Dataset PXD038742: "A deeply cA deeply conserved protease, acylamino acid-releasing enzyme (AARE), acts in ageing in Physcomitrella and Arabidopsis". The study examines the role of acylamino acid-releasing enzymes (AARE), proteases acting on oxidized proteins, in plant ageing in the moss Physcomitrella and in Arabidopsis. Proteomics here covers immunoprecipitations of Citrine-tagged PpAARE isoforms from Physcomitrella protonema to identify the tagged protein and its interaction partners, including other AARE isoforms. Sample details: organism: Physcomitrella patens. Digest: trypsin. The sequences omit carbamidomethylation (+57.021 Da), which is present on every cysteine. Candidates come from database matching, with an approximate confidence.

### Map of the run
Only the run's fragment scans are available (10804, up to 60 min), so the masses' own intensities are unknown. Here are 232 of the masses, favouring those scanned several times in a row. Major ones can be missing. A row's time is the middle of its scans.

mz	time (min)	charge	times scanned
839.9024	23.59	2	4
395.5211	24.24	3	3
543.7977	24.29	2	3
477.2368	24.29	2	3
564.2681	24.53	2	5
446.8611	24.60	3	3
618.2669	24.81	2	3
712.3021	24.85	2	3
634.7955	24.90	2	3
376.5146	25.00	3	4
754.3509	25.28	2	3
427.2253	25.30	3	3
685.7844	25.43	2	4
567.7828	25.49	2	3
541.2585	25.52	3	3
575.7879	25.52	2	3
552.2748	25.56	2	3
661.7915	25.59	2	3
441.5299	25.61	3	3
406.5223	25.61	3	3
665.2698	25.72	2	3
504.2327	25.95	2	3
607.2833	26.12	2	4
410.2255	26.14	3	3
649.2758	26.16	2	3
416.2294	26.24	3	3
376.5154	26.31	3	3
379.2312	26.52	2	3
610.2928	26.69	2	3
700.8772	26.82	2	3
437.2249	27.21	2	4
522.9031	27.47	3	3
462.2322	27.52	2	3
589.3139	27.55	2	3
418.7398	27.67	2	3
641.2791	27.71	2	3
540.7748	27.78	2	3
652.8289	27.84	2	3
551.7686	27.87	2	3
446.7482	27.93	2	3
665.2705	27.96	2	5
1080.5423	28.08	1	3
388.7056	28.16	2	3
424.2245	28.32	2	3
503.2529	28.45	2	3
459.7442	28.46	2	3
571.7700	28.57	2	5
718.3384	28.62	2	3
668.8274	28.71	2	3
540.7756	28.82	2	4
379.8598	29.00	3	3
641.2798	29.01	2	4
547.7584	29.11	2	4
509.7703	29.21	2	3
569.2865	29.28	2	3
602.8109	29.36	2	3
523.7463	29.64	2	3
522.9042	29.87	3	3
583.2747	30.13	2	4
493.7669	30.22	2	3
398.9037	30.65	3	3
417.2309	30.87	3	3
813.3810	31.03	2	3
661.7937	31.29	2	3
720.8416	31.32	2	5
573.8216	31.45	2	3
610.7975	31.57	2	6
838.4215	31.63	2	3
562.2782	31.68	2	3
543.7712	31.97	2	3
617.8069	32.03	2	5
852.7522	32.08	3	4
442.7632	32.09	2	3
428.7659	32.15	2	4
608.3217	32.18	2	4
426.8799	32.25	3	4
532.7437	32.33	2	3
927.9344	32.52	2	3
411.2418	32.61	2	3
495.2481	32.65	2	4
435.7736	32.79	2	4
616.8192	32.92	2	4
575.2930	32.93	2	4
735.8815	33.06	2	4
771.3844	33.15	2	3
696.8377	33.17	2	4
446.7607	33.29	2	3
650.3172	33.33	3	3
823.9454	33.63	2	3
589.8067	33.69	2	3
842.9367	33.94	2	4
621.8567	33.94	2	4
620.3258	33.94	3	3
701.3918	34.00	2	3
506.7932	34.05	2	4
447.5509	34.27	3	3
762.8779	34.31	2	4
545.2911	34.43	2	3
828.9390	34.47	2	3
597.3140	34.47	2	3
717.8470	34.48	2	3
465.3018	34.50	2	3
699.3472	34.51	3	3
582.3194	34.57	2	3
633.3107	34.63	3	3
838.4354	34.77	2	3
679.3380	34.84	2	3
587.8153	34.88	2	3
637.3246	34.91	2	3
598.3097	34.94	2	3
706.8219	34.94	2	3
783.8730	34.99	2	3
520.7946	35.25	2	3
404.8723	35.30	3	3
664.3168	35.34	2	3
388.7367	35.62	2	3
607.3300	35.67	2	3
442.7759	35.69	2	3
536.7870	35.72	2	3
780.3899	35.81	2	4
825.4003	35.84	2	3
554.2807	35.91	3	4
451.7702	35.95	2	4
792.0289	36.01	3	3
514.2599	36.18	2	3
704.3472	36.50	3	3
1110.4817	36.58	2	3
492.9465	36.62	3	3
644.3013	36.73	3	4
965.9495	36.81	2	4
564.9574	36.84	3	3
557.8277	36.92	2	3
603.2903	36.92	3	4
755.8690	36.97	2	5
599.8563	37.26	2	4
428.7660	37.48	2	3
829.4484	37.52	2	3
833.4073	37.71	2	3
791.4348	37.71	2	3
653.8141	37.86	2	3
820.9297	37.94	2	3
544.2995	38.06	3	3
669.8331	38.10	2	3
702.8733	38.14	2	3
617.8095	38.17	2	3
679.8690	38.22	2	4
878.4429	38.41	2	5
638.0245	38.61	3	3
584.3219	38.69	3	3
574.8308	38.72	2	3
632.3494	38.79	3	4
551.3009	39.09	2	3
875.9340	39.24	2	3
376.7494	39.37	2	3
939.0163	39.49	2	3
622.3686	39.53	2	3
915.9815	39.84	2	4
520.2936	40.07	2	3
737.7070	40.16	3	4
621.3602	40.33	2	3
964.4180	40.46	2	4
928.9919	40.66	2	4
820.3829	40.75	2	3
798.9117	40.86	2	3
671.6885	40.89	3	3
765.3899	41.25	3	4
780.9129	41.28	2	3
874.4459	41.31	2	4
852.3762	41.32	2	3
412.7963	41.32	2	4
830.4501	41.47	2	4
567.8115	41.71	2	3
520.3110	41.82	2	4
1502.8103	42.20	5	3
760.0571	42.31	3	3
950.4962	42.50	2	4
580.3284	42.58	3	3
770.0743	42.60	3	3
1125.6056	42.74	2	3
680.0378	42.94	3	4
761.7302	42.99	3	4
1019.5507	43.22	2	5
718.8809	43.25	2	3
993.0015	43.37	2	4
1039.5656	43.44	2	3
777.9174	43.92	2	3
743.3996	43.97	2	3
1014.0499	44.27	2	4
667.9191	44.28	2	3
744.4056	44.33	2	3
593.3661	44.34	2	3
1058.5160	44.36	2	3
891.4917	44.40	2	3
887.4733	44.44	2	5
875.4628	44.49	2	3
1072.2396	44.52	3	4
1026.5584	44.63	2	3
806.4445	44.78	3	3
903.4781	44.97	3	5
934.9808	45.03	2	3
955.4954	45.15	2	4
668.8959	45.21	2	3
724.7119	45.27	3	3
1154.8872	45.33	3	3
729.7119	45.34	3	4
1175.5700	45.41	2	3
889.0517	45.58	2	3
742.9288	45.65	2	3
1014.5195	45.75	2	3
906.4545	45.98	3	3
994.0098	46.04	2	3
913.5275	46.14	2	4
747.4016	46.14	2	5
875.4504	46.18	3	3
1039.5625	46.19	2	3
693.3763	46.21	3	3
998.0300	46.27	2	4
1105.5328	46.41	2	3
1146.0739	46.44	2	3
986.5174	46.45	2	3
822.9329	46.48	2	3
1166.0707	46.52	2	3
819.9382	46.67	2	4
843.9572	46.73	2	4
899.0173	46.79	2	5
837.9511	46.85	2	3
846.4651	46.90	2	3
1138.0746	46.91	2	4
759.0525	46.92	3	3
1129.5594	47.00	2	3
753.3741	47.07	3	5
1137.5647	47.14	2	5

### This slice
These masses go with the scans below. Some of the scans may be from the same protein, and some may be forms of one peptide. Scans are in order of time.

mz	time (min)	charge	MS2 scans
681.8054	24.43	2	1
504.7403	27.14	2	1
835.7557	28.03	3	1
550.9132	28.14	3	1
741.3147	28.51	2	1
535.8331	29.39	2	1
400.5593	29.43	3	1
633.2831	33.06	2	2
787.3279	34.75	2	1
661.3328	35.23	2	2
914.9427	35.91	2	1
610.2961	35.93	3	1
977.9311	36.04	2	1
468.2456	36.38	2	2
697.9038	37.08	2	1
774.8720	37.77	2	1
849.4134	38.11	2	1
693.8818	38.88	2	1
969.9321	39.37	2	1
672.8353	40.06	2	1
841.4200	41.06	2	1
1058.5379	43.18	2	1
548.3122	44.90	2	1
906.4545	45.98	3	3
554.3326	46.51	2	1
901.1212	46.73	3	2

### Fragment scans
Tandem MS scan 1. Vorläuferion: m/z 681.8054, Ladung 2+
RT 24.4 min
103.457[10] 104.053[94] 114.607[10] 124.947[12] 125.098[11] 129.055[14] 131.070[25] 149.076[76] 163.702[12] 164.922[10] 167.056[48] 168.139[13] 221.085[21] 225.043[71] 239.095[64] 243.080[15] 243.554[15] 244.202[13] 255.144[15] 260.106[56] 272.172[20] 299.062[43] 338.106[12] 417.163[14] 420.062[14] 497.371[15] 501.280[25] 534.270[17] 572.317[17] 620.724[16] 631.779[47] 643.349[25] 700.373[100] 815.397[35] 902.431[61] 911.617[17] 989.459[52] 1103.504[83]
Fragment ions: {"y2 +PR": 272.172, "y5 +SAA": 501.280, "y6 +A": 572.317, "y7 +A": 643.349, "y8 +G": 700.373, "y9 +D": 815.397, "y10 +S": 902.431, "y11 +S": 989.459, "y12 +N": 1103.504, "b2 +MQ": 260.106, "y2-17": 255.144, "b2-17": 243.080, "imm. M": 104.053}
Leading candidate: MQNSSDGAASAAPR 0.99
From: C2 domain-containing protein (LOC112286629, A0A2K1K3Y8, Physcomitrium patens)

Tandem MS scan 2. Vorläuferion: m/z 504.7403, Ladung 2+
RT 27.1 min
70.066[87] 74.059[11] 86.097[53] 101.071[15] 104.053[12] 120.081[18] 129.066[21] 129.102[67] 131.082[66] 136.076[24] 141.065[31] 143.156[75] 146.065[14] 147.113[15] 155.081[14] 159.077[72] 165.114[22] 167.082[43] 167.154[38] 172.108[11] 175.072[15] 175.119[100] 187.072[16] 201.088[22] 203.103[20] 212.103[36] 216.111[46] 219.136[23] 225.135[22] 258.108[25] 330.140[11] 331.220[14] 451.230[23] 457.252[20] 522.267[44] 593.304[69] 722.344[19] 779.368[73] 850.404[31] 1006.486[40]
Fragment ions: {"y1 +R": 175.119, "y3 +FE": 451.230, "y4 +A": 522.267, "y5 +A": 593.304, "y6 +E": 722.344, "y7 +G": 779.368, "y8 +A": 850.404, "b2 +AS": 159.077, "b2-18": 141.065, "b3-18": 212.103, "a2": 131.082, "int AG-28": 101.071, "int AG": 129.066, "int GE": 187.072, "int EA": 201.088, "int AGE": 258.108, "imm. F": 120.081}
Leading candidate: ASAGEAAFER 0.99
From: Coatomer subunit epsilon (LOC112284100, A9RK76, Physcomitrium patens)

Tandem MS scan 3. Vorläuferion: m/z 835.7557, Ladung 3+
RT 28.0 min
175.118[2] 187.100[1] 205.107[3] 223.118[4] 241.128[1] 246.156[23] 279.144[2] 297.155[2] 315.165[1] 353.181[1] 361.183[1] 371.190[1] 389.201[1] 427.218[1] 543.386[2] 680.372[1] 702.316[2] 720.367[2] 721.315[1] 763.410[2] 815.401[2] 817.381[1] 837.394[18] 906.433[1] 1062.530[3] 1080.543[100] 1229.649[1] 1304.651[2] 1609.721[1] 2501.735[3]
Fragment ions: -
Leading candidate: none found

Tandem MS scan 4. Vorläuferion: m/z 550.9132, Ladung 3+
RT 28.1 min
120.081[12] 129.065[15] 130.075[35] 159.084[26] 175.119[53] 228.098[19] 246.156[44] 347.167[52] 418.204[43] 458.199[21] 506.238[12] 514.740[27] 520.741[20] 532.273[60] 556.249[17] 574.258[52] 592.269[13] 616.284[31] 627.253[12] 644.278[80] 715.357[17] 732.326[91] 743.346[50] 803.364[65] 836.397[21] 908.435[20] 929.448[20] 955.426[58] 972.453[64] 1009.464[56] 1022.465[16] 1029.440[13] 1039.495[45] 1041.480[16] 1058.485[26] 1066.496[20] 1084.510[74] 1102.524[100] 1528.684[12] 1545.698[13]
Fragment ions: -
Leading candidate: not identified

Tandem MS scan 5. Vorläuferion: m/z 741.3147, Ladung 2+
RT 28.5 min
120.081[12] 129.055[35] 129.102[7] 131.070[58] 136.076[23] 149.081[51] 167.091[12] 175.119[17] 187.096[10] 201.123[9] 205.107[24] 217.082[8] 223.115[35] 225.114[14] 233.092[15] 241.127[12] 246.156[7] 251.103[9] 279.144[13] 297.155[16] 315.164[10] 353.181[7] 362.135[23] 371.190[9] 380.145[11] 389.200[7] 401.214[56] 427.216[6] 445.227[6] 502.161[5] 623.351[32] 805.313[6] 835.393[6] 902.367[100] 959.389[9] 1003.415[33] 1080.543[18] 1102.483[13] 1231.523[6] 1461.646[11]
Fragment ions: {"y1 +R": 175.119, "y3 +PE": 401.214, "y6 +CED": 805.313, "y7 +P": 902.367, "y8 +T": 1003.415, "y9 +V": 1102.483, "y10 +E": 1231.523, "b2 +YS": 251.103, "b3 +E": 380.145, "b2-18": 233.092, "b3-18": 362.135, "int VT": 201.123, "int SE": 217.082, "int EVTP": 427.216, "int PCED": 502.161, "imm. Y": 136.076}
Leading candidate: YSEVTPCEDPER 0.99
From: Methyltransferase (LOC112278997, A9TVL9, Physcomitrium patens)

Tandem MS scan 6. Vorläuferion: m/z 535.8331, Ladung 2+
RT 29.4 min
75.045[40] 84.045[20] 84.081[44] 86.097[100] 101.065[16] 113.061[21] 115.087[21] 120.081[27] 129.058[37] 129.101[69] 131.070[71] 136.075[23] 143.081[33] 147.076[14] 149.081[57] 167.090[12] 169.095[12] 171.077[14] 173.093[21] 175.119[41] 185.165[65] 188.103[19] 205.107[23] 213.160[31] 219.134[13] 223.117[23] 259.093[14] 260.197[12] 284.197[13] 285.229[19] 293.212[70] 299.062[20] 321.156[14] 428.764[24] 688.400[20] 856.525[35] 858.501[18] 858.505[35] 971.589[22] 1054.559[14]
Fragment ions: {"y6": 688.400, "y8 +AV": 858.505, "y9 +I": 971.589, "b2 +VI": 213.160, "b3 +A": 284.197, "y1-18": 129.101, "a2": 185.165, "imm. K-17": 84.081, "imm. L/I": 86.097}
Leading candidate: VIAVKNDLAK 0.90
From: protein-synthesizing GTPase (LOC112284873, A9TD58, Physcomitrium patens)

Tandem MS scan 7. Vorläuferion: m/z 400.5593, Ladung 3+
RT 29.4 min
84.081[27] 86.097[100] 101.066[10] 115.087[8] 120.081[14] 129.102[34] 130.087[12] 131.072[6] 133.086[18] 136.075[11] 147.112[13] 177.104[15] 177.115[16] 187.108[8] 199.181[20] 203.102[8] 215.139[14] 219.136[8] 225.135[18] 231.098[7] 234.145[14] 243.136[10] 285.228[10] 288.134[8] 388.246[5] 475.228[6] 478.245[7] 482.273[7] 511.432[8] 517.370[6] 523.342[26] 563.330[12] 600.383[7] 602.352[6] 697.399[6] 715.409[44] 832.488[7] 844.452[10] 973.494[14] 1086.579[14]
Fragment ions: {"y1 +K": 147.112, "y2 +S": 234.145, "y6": 715.409, "y7 +E": 844.452, "y8 +E": 973.494, "y9 +L": 1086.579, "y1-18": 129.102, "y1-17": 130.087, "y6-18": 697.399, "y8-18^2": 478.245, "a2": 199.181, "int LE-28": 215.139, "int LE": 243.136, "int EPRV": 482.273, "imm. K-17": 84.081, "imm. L/I": 86.097}
Leading candidate: LLEEPRVESK 0.99
From: CUE domain-containing protein (LOC112278351, A0A7I4D300, Physcomitrium patens)

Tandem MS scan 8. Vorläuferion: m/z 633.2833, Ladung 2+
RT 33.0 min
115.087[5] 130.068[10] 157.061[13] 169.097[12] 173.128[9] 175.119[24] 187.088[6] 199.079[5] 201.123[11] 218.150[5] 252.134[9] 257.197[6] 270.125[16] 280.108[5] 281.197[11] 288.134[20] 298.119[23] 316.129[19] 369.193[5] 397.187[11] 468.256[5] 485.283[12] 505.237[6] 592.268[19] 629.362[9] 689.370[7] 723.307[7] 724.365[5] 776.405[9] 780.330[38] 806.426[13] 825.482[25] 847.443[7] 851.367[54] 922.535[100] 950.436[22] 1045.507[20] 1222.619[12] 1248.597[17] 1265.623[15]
Fragment ions: -
Leading candidate: unassigned

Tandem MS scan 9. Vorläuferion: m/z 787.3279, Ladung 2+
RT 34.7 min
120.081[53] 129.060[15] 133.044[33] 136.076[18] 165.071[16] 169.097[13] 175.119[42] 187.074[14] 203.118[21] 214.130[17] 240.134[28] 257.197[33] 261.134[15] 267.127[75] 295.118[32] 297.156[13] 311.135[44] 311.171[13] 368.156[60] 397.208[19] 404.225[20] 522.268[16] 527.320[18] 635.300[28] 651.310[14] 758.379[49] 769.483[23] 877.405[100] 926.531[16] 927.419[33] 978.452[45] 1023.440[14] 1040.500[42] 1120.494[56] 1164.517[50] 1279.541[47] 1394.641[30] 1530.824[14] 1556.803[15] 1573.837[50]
Fragment ions: {"y1 +R": 175.119, "y4 +FAE": 522.268, "y5 +E": 651.310, "y7 +PE": 877.405, "y8 +T": 978.452, "y10 +GE": 1164.517, "y11 +D": 1279.541, "imm. F": 120.081}
Leading candidate: M[+15.9949]FDGETPEEFAER 0.99
From: Single-stranded DNA-binding protein, mitochondrial (LOC112293165, A0A2K1J8H2, Physcomitrium patens)

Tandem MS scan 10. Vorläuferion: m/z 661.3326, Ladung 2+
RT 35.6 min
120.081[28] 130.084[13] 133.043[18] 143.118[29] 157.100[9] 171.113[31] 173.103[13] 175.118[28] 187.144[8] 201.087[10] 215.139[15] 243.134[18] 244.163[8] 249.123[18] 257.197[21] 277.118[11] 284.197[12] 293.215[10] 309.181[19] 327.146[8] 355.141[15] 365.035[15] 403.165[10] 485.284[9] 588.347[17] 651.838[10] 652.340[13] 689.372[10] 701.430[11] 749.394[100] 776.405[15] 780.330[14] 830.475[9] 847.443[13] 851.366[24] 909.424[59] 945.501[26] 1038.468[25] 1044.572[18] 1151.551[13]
Fragment ions: {"y1 +R": 175.118, "y6": 652.340, "y7 +P": 749.394, "y8 +C": 909.424, "y9 +E": 1038.468, "y10 +L": 1151.551, "b2 +AV": 171.113, "b3 +L": 284.197, "a2": 143.118, "int LE-28": 215.139, "int LE": 243.134, "int LEC": 403.165, "imm. F": 120.081, "imm. C(cam)": 133.043}
Leading candidate: AVLECPSFATAR 0.99
From: GS catalytic domain-containing protein (LOC112282347, A0A2K1LAP0, Physcomitrium patens)

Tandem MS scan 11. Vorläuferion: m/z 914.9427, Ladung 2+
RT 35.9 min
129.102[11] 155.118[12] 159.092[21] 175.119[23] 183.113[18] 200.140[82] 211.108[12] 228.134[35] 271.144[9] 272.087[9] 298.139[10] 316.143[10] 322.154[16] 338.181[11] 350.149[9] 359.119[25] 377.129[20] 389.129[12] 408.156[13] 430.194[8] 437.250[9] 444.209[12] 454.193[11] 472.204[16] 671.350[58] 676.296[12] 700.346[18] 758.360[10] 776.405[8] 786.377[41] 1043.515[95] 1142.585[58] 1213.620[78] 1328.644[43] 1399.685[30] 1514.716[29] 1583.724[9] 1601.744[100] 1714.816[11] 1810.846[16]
Fragment ions: {"y1 +R": 175.119, "y2 +Y": 338.181, "y3 +V": 437.250, "y5 +SF": 671.350, "y9": 1142.585, "y10 +A": 1213.620, "y11 +D": 1328.644, "y12 +A": 1399.685, "y12^2": 700.346, "y13 +D": 1514.716, "y14 +S": 1601.744, "y15 +L": 1714.816, "b2 +NL": 228.134, "b4 +SD": 430.194, "y14-18": 1583.724, "b2-17": 211.108, "b3-17": 298.139, "a2": 200.140, "int SDAD": 389.129}
Leading candidate: NLSDADAVEKDSFVYR 0.99
From: Coatomer subunit epsilon (LOC112284100, A9RK76, Physcomitrium patens)

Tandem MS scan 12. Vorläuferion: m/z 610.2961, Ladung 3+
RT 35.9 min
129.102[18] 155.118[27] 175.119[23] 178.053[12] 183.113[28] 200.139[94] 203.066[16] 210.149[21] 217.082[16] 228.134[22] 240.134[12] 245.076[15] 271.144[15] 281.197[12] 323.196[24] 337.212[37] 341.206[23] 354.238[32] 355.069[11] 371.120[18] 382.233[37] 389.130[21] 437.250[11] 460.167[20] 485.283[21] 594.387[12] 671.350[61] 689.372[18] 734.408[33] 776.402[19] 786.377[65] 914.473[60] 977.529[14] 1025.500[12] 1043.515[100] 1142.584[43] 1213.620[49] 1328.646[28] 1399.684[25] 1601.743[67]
The same neutral mass as scan 11, in a different charge state and at about the same time. Recurring here: scan 11's y1, y3, y5, y9, y10, y11, y12 and y14.
Fragment ions: {"y1 +R": 175.119, "y3 +VY": 437.250, "y5 +SF": 671.350, "y7 +KD": 914.473, "y9 +VE": 1142.584, "y10 +A": 1213.620, "y11 +D": 1328.646, "y12 +A": 1399.684, "y14 +SD": 1601.743, "b2 +NL": 228.134, "a2": 200.139, "int SD": 203.066, "int SDAD": 389.130}
Leading candidate: NLSDADAVEKDSFVYR 0.99
From: Coatomer subunit epsilon (LOC112284100, A9RK76, Physcomitrium patens)

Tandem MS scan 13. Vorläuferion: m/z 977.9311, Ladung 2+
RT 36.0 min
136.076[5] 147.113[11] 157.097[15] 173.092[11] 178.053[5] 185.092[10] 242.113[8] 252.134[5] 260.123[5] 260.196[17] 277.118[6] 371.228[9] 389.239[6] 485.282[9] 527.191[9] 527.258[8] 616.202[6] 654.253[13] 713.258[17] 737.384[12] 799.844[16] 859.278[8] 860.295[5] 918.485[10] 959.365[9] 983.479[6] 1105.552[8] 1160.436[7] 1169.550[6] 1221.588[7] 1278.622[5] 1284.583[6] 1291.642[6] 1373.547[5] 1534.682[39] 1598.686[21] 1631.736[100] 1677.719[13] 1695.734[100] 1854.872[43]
Fragment ions: {"y1 +K": 147.113, "y2 +L": 260.196, "y3 +E": 389.239, "y6 +SNF": 737.384, "y8 +M[+15.9949]V": 983.479, "y10 +AD": 1169.550, "y11 +D": 1284.583, "y14 +PGC": 1598.686, "y14^2": 799.844, "y15 +P": 1695.734, "b2 +TA": 173.092, "b3 +S": 260.123, "y3-18": 371.228, "y10-64": 1105.552, "y14-64": 1534.682, "y15-64": 1631.736, "y15-18": 1677.719, "b3-18": 242.113, "int SP-28": 157.097, "int SP": 185.092, "int PPG": 252.134, "int FE": 277.118, "int PPGCD": 527.191, "int PGCDAD": 616.202}
Leading candidate: TASPPGCDADM[+15.9949]VSNFELK 0.99
From: GS catalytic domain-containing protein (LOC112282347, A0A2K1LAP0, Physcomitrium patens)

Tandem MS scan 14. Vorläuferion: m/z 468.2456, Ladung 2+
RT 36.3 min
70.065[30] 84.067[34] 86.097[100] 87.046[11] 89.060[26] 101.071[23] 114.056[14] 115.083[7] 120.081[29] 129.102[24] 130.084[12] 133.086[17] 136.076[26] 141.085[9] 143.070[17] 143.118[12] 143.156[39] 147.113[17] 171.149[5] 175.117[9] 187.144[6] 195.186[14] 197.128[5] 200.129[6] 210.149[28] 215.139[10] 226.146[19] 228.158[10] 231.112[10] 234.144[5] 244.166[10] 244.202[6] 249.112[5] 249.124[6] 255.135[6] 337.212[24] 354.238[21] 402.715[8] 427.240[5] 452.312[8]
Fragment ions: {"y1 +K": 147.113, "b1 +[+42.0106]-A": 114.056, "y1-18": 129.102, "y1-17": 130.084, "y7-18^2": 402.715, "imm. L/I": 86.097, "imm. Q": 101.071, "imm. F": 120.081}
Leading candidate: [+42.0106]-AQFDLTAK 0.90
From: Eukaryotic translation initiation factor 3 subunit E (LOC112273497, A0A2K1IU64, Physcomitrium patens)

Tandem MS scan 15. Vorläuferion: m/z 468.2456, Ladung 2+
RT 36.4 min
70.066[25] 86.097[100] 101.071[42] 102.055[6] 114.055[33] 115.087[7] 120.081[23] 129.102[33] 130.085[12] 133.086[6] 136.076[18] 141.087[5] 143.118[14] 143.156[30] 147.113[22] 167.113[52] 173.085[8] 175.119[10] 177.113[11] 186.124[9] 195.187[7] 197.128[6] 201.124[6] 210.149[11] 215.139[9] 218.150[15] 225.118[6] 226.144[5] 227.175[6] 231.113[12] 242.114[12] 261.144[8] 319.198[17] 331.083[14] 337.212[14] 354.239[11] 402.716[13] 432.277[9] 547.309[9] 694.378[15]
Fragment ions: {"y1 +K": 147.113, "y2 +A": 218.150, "y3 +T": 319.198, "y5 +DL": 547.309, "y6 +F": 694.378, "b1 +[+42.0106]-A": 114.055, "b2 +Q": 242.114, "y1-18": 129.102, "y1-17": 130.085, "y2-17": 201.124, "y7-18^2": 402.716, "int LT-18": 197.128, "int LT": 215.139, "imm. L/I": 86.097, "imm. Q": 101.071, "imm. F": 120.081}
Leading candidate: [+42.0106]-AQFDLTAK 0.99
From: Eukaryotic translation initiation factor 3 subunit E (LOC112273497, A0A2K1IU64, Physcomitrium patens)

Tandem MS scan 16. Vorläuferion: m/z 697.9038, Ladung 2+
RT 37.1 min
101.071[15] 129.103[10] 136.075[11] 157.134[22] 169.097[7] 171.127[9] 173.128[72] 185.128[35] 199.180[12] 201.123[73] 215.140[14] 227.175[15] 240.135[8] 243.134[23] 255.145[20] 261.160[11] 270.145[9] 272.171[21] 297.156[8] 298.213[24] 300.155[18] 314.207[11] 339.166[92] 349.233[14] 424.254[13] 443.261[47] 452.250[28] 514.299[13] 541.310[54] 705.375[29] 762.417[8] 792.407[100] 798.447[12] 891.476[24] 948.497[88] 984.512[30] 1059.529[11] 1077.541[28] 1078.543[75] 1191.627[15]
Fragment ions: {"y4": 443.261, "y5 +A": 514.299, "y8 +VGQ": 798.447, "y10 +GE": 984.512, "b2 +AI": 185.128, "b3 +L": 298.213, "y1-18": 129.103, "a2": 157.134, "imm. Q": 101.071}
Leading candidate: AILLGEVGQAPAQK 0.90
From: Single-stranded DNA-binding protein, mitochondrial (LOC112293165, A0A2K1J8H2, Physcomitrium patens)

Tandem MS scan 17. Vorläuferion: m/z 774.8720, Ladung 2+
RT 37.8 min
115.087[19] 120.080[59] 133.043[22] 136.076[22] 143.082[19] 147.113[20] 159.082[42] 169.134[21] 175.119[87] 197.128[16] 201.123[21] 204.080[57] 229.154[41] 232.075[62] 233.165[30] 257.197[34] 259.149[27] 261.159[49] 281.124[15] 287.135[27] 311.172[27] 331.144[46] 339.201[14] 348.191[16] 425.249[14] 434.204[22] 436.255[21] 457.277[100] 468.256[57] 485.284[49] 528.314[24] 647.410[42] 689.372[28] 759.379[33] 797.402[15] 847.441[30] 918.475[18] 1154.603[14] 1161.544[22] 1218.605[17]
Fragment ions: {"y1 +K": 147.113, "y2 +N": 261.159, "y4 +PV": 457.277, "y5 +A": 528.314, "y11": 1218.605, "b2 +CA": 232.075, "b3 +V": 331.144, "y11-64": 1154.603, "a1": 133.043, "a2": 204.080, "int PVN": 311.172}
Leading candidate: CAVSDLM[+15.9949]DLAPVNK 0.90
From: GS catalytic domain-containing protein (LOC112282347, A0A2K1LAP0, Physcomitrium patens)

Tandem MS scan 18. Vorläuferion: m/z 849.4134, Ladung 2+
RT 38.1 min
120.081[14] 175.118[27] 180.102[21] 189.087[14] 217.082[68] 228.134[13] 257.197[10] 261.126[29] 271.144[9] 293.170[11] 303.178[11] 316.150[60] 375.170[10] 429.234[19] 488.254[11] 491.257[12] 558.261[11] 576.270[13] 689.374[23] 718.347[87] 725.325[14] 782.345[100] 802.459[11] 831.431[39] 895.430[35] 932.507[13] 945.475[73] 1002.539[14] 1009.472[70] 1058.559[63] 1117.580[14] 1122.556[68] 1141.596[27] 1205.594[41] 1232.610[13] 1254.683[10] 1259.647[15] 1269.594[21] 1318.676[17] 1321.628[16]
Fragment ions: {"y1 +R": 175.118, "y3 +GA": 303.178, "y5 +ST": 491.257, "y7 +SM[+15.9949]": 725.325, "y8 +G": 782.345, "y9 +I": 895.430, "y10 +N": 1009.472, "y11 +L": 1122.556, "y12 +M[+15.9949]": 1269.594, "b2 +SE": 217.082, "b3 +V": 316.150, "b4 +L": 429.234, "b5 +M[+15.9949]": 576.270, "y8-64": 718.347, "y9-64": 831.431, "y10-64": 945.475, "y11-64": 1058.559, "y12-64": 1205.594, "y13-64": 1318.676, "b5-18": 558.261, "a2": 189.087, "int LN": 228.134, "int LM[+15.9949]": 261.126, "int M[+15.9949]LN": 375.170, "int LM[+15.9949]LN": 488.254}
Leading candidate: SEVLM[+15.9949]LNIGSM[+15.9949]STGAR 0.99
From: protein-synthesizing GTPase (LOC112284873, A9TD58, Physcomitrium patens)

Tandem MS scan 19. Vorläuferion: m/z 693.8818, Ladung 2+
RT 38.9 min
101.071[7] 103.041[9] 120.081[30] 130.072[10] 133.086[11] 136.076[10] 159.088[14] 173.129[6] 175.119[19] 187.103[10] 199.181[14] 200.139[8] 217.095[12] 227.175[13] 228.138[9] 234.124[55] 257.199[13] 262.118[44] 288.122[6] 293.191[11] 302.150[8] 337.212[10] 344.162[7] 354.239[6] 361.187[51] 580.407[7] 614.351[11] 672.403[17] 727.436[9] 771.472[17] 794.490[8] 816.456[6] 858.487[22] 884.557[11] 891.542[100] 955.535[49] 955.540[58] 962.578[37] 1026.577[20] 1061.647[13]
Fragment ions: {"y1 +R": 175.119, "y7": 858.487, "y8 +P": 955.540, "y9 +A": 1026.577, "b2 +NF": 262.118, "b3 +V": 361.187, "y7-64": 794.490, "y8-64": 891.542, "y9-64": 962.578, "y10-64": 1061.647, "b3-17": 344.162, "a2": 234.124, "imm. F": 120.081}
Leading candidate: NFVAPPNM[+15.9949]IVIR 0.90
From: protein-synthesizing GTPase (LOC112284873, A9TD58, Physcomitrium patens)

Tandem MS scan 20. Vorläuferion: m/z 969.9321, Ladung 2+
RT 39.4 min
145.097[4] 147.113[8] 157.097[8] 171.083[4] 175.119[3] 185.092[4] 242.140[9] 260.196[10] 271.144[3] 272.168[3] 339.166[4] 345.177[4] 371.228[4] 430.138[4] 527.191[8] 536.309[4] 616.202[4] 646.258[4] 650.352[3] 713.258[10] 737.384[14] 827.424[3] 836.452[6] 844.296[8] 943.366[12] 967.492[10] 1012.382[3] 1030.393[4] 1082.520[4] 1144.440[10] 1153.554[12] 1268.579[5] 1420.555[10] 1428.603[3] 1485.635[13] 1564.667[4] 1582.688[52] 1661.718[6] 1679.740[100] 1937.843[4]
Against scan 13, this peptide measures about 16.00 Da lighter. The peaks in common include scan 13's y1, y2 and y6. Moved by the same mass: that scan's y8 to 967.492, y10 to 1153.554, y11 to 1268.579, y14 to 1582.688, y15 to 1679.740.
Fragment ions: {"y1 +K": 147.113, "y2 +L": 260.196, "y4 +FE": 536.309, "y5 +N": 650.352, "y6 +S": 737.384, "y7 +V": 836.452, "y8 +M": 967.492, "y9 +D": 1082.520, "y10 +A": 1153.554, "y11 +D": 1268.579, "y12 +C": 1428.603, "y13 +G": 1485.635, "y14 +P": 1582.688, "y15 +P": 1679.740, "y3-18": 371.228, "y14-18": 1564.667, "y15-18": 1661.718, "b4-18": 339.166, "a2": 145.097, "int SP-28": 157.097, "int SP": 185.092, "int PGCD": 430.138, "int PPGCD": 527.191, "int PGCDAD": 616.202}
Leading candidate: TASPPGCDADMVSNFELK 0.99
From: GS catalytic domain-containing protein (LOC112282347, A0A2K1LAP0, Physcomitrium patens)

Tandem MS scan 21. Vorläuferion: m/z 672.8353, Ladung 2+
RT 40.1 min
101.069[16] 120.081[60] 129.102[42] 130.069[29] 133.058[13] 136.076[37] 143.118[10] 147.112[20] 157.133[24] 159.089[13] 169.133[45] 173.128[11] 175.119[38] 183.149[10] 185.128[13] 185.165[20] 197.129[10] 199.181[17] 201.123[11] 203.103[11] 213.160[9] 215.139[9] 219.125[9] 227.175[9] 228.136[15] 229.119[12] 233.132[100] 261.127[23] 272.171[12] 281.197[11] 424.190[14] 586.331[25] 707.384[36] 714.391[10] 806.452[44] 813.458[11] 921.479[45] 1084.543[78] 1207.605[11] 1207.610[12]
Fragment ions: {"y1 +R": 175.119, "y6": 707.384, "y7 +V": 806.452, "y8 +D": 921.479, "y9 +Y": 1084.543, "b2 +M[+15.9949]I": 261.127, "b3 +Y": 424.190, "b2-64": 197.129, "a2": 233.132, "int AL-28": 157.133, "int AL": 185.128, "imm. F": 120.081, "imm. Y": 136.076}
Leading candidate: M[+15.9949]IYDVNSALFR 0.99
From: Uncharacterized protein (PHYPA_024888, A0A2K1IUJ7, Physcomitrium patens)

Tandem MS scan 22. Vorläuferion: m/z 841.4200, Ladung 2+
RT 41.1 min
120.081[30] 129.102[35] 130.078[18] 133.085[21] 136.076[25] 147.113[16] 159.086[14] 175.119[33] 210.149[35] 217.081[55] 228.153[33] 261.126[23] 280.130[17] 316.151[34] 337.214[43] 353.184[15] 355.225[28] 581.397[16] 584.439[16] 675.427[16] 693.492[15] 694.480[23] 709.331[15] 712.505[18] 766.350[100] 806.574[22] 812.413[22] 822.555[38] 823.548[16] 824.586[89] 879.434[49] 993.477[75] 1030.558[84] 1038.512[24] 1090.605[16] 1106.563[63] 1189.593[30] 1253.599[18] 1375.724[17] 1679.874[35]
Relative to scan 18, the neutral mass is about 15.99 Da lighter. Shared peaks include scan 18's b2, b3 and y1. Moved by the same mass: scan 18's y7 to 709.331, y8 to 766.350, y9 to 879.434, y10 to 993.477, y11 to 1106.563.
Fragment ions: {"y1 +R": 175.119, "y7": 709.331, "y8 +G": 766.350, "y9 +I": 879.434, "y10 +N": 993.477, "y11 +L": 1106.563, "y12 +M[+15.9949]": 1253.599, "b2 +SE": 217.081, "b3 +V": 316.151, "y12-64": 1189.593}
Leading candidate: SEVLM[+15.9949]LNIGSMSTGAR 0.99
From: protein-synthesizing GTPase (LOC112284873, A9TD58, Physcomitrium patens)

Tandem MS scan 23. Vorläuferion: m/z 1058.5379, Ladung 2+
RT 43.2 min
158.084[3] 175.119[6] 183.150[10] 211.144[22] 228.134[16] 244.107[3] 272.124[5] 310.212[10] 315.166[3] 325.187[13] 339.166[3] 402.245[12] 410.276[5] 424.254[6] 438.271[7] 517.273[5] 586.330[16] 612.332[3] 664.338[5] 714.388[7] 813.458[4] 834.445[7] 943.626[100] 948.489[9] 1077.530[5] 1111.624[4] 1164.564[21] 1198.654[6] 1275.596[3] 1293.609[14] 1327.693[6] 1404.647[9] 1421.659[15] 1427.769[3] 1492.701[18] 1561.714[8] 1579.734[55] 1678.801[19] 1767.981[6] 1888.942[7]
Fragment ions: {"y1 +R": 175.119, "y3 +NL": 402.245, "y4 +D": 517.273, "y5 +F": 664.338, "y7 +GL": 834.445, "y8 +N": 948.489, "y9 +E": 1077.530, "y10 +S": 1164.564, "y11 +E": 1293.609, "y12 +Q": 1421.659, "y13 +A": 1492.701, "y14 +S": 1579.734, "y15 +V": 1678.801, "y17 +PL": 1888.942, "b2 +IN": 228.134, "b3 +P": 325.187, "b4 +L": 438.271, "y11-18": 1275.596, "y12-17": 1404.647, "y14-18": 1561.714, "a4": 410.276, "int PL-28": 183.150, "int PL": 211.144, "int PLV": 310.212, "int NPLV": 424.254}
Leading candidate: INPLVSAQESENGLFDNLR 0.99
From: GS catalytic domain-containing protein (LOC112282347, A0A2K1LAP0, Physcomitrium patens)

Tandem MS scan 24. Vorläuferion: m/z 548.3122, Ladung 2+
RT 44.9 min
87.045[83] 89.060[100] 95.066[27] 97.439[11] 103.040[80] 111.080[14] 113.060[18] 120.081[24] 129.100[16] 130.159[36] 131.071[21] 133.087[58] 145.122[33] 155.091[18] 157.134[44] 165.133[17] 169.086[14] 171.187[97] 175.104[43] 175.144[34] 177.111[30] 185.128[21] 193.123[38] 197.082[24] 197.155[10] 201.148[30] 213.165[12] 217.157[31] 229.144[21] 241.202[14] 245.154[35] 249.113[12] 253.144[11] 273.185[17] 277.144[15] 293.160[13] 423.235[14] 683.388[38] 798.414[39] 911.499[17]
Fragment ions: {"y3 +FTR": 423.235, "y5 +FI": 683.388, "y6 +D": 798.414, "y7 +I": 911.499, "b2 +AL": 185.128, "a2": 157.134, "imm. F": 120.081}
Leading candidate: ALIDFIFTR 0.99
From: a variant or close relative of GS catalytic domain-containing protein (LOC112282347, A0A2K1LAP0, Physcomitrium patens)

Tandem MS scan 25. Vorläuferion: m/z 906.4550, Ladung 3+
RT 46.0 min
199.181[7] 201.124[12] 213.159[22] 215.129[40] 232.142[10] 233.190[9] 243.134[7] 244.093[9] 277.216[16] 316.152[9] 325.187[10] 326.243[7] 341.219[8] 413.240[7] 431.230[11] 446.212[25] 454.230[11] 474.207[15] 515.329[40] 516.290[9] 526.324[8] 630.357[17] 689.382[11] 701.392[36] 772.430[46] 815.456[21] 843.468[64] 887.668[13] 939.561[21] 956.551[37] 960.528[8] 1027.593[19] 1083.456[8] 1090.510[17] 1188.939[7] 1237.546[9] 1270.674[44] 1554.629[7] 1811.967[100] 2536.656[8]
Fragment ions: {"y2 +GR": 232.142, "y5 +GIL": 515.329, "y6 +D": 630.357, "y7 +A": 701.392, "y8 +A": 772.430, "y9 +A": 843.468, "y10 +L": 956.551, "y11 +A": 1027.593, "y13 +NE": 1270.674, "b2 +VL": 213.159, "b3 +I": 326.243, "b5 +EA": 526.324, "b6 +Y": 689.382, "b10": 1090.510, "b11 +M[+15.9949]": 1237.546, "int IE": 243.134, "int NE": 244.093, "int PIN": 325.187, "int GILG": 341.219, "int PINE": 454.230}
Leading candidate: VLIEAYDNGDM[+15.9949]PINEALAAADGILGR 0.99
From: GS catalytic domain-containing protein (LOC112282347, A0A2K1LAP0, Physcomitrium patens)

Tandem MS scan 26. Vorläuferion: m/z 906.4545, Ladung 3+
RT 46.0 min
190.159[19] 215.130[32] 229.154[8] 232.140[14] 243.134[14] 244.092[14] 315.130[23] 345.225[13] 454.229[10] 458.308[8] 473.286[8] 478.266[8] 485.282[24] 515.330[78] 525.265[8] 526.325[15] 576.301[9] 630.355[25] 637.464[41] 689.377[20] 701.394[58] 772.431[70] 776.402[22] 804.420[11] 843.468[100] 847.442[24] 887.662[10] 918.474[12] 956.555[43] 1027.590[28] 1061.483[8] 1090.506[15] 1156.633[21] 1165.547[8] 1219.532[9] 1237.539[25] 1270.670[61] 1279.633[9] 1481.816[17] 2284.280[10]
The same precursor as scan 25 and at about the same time. Shared peaks include scan 25's y5, y6, y7, y8, y9, y10, y11 and y13.
Fragment ions: {"y2 +GR": 232.140, "y3 +L": 345.225, "y4 +I": 458.308, "y5 +G": 515.330, "y6 +D": 630.355, "y7 +A": 701.394, "y8 +A": 772.431, "y9 +A": 843.468, "y10 +L": 956.555, "y11 +A": 1027.590, "y12 +E": 1156.633, "y13 +N": 1270.670, "b5": 526.325, "b7 +YD": 804.420, "b10 +NGD": 1090.506, "b11 +M[+15.9949]": 1237.539, "b11-18": 1219.532, "int IE": 243.134, "int NE": 244.092, "int NEA": 315.130, "int PINE": 454.229, "int PINEA": 525.265}
Leading candidate: VLIEAYDNGDM[+15.9949]PINEALAAADGILGR 0.99
From: GS catalytic domain-containing protein (LOC112282347, A0A2K1LAP0, Physcomitrium patens)

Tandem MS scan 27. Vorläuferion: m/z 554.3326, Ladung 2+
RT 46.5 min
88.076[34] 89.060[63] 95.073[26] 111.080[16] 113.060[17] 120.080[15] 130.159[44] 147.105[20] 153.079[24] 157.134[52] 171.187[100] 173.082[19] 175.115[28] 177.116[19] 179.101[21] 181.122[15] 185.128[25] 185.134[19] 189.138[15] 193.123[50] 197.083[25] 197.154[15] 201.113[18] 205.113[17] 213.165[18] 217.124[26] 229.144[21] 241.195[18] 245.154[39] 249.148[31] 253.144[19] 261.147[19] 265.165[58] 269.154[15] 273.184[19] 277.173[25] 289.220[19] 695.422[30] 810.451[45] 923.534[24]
Fragment ions: {"y5": 695.422, "y6 +D": 810.451, "y7 +I": 923.534, "b2 +AL": 185.128, "a2": 157.134, "imm. F": 120.080}
Leading candidate: ALIDFIFLR 0.90
From: GS catalytic domain-containing protein (LOC112282347, A0A2K1LAP0, Physcomitrium patens)

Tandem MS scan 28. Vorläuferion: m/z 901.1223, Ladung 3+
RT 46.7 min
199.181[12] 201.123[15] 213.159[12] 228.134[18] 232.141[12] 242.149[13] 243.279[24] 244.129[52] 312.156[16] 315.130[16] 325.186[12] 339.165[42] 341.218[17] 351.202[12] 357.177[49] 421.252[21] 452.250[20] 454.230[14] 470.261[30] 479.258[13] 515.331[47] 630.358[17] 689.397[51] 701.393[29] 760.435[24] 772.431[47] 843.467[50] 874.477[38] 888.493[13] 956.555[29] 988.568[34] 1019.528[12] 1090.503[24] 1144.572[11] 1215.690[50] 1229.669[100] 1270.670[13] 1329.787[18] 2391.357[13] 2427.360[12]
Against scan 26, this peptide measures about 16.00 Da lighter. Recurring here: that scan's y2, y5, y6, y7, y8, y9, y10 and y13.
Fragment ions: {"y2 +GR": 232.141, "y5 +GIL": 515.331, "y6 +D": 630.358, "y7 +A": 701.393, "y7^2": 351.202, "y8 +A": 772.431, "y9 +A": 843.467, "y10 +L": 956.555, "y13 +NEA": 1270.670, "b2 +VL": 213.159, "b6": 689.397, "b10": 1090.503, "y10-17^2": 470.261, "int NEA": 315.130, "int PIN": 325.186, "int INE-18": 339.165, "int GILG": 341.218, "int INE": 357.177, "int PINE": 454.230}
Leading candidate: VLIEAYDNGDMPINEALAAADGILGR 0.90
From: GS catalytic domain-containing protein (LOC112282347, A0A2K1LAP0, Physcomitrium patens)

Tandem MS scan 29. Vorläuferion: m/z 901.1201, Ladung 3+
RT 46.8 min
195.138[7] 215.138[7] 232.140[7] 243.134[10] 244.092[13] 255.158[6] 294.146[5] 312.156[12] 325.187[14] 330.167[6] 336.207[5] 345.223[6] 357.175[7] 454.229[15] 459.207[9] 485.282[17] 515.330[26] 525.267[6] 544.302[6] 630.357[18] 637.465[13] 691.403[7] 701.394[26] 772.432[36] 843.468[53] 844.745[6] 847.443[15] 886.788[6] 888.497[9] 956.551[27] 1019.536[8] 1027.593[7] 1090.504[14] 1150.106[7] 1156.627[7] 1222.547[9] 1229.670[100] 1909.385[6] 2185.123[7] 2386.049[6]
Same precursor as scan 28 and at about the same time. Shared peaks include that scan's b10, y2, y5, y6, y7, y8, y9 and y10.
Fragment ions: {"y2 +GR": 232.140, "y3 +L": 345.223, "y5 +GI": 515.330, "y6 +D": 630.357, "y7 +A": 701.394, "y8 +A": 772.432, "y9 +A": 843.468, "y10 +L": 956.551, "y11 +A": 1027.593, "y12 +E": 1156.627, "b10": 1090.504, "int ADG": 244.092, "int PIN": 325.187, "int INE": 357.175, "int PINE": 454.229, "int PINEA": 525.267}
Leading candidate: VLIEAYDNGDMPINEALAAADGILGR 0.90
From: GS catalytic domain-containing protein (LOC112282347, A0A2K1LAP0, Physcomitrium patens)

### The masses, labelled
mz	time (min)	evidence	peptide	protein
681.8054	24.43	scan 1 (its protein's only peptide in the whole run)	MQNSSDGAASAAPR	C2 domain-containing protein (A0A2K1K3Y8) (rests on one peptide)
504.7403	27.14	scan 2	ASAGEAAFER	Coatomer subunit epsilon (A9RK76)
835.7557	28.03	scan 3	no label	-
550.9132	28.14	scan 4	no label	-
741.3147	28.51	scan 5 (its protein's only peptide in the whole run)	YSEVTPCEDPER	Methyltransferase (A9TVL9) (rests on one peptide)
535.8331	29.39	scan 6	VIAVKNDLAK	protein-synthesizing GTPase (A9TD58)
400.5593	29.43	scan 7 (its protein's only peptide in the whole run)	LLEEPRVESK	CUE domain-containing protein (A0A7I4D300) (rests on one peptide)
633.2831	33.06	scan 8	no label	-
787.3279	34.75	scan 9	M[+15.9949]FDGETPEEFAER	Single-stranded DNA-binding protein, mitochondrial (A0A2K1J8H2)
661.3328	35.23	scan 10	AVLECPSFATAR	GS catalytic domain-containing protein (A0A2K1LAP0)
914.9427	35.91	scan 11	NLSDADAVEKDSFVYR	Coatomer subunit epsilon (A9RK76)
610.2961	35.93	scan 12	NLSDADAVEKDSFVYR	Coatomer subunit epsilon (A9RK76)
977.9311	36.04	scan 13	TASPPGCDADM[+15.9949]VSNFELK	GS catalytic domain-containing protein (A0A2K1LAP0)
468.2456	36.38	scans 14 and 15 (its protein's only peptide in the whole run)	[+42.0106]-AQFDLTAK	Eukaryotic translation initiation factor 3 subunit E (A0A2K1IU64) (rests on one peptide)
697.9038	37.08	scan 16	AILLGEVGQAPAQK	Single-stranded DNA-binding protein, mitochondrial (A0A2K1J8H2)
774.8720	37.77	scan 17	CAVSDLM[+15.9949]DLAPVNK	GS catalytic domain-containing protein (A0A2K1LAP0)
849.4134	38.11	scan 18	SEVLM[+15.9949]LNIGSM[+15.9949]STGAR	protein-synthesizing GTPase (A9TD58)
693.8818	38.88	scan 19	NFVAPPNM[+15.9949]IVIR	protein-synthesizing GTPase (A9TD58)
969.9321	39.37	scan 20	TASPPGCDADMVSNFELK	GS catalytic domain-containing protein (A0A2K1LAP0)
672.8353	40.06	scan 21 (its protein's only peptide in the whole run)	M[+15.9949]IYDVNSALFR	Uncharacterized protein (A0A2K1IUJ7) (rests on one peptide)
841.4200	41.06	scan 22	SEVLM[+15.9949]LNIGSMSTGAR	protein-synthesizing GTPase (A9TD58)
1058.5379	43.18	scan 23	INPLVSAQESENGLFDNLR	GS catalytic domain-containing protein (A0A2K1LAP0)
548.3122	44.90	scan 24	ALIDFIFTR	a variant or close relative of GS catalytic domain-containing protein (A0A2K1LAP0)
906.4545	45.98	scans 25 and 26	VLIEAYDNGDM[+15.9949]PINEALAAADGILGR	GS catalytic domain-containing protein (A0A2K1LAP0)
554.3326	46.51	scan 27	ALIDFIFLR	GS catalytic domain-containing protein (A0A2K1LAP0)
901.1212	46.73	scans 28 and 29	VLIEAYDNGDMPINEALAAADGILGR	GS catalytic domain-containing protein (A0A2K1LAP0)

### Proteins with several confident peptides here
- Scans 2, 11 and 12: 2 peptides of Coatomer subunit epsilon (LOC112284100, A9RK76, Physcomitrium patens). These scans cover residues 30-45 and 274-283 of its 289 residues.
- Scans 6, 18, 19 and 22: 3 peptides of protein-synthesizing GTPase (LOC112284873, A9TD58, Physcomitrium patens). These scans cover residues 241-252 and 393-418 of its 463 residues.
- Scans 9 and 16: 2 peptides of Single-stranded DNA-binding protein, mitochondrial (LOC112293165, A0A2K1J8H2, Physcomitrium patens). These scans cover residues 112-125 and 149-161 of its 261 residues.
- Scans 10, 13, 17, 20, 23, 24, 25, 26, 27, 28 and 29: 7 peptides of GS catalytic domain-containing protein (LOC112282347, A0A2K1LAP0, Physcomitrium patens) or of its close relatives.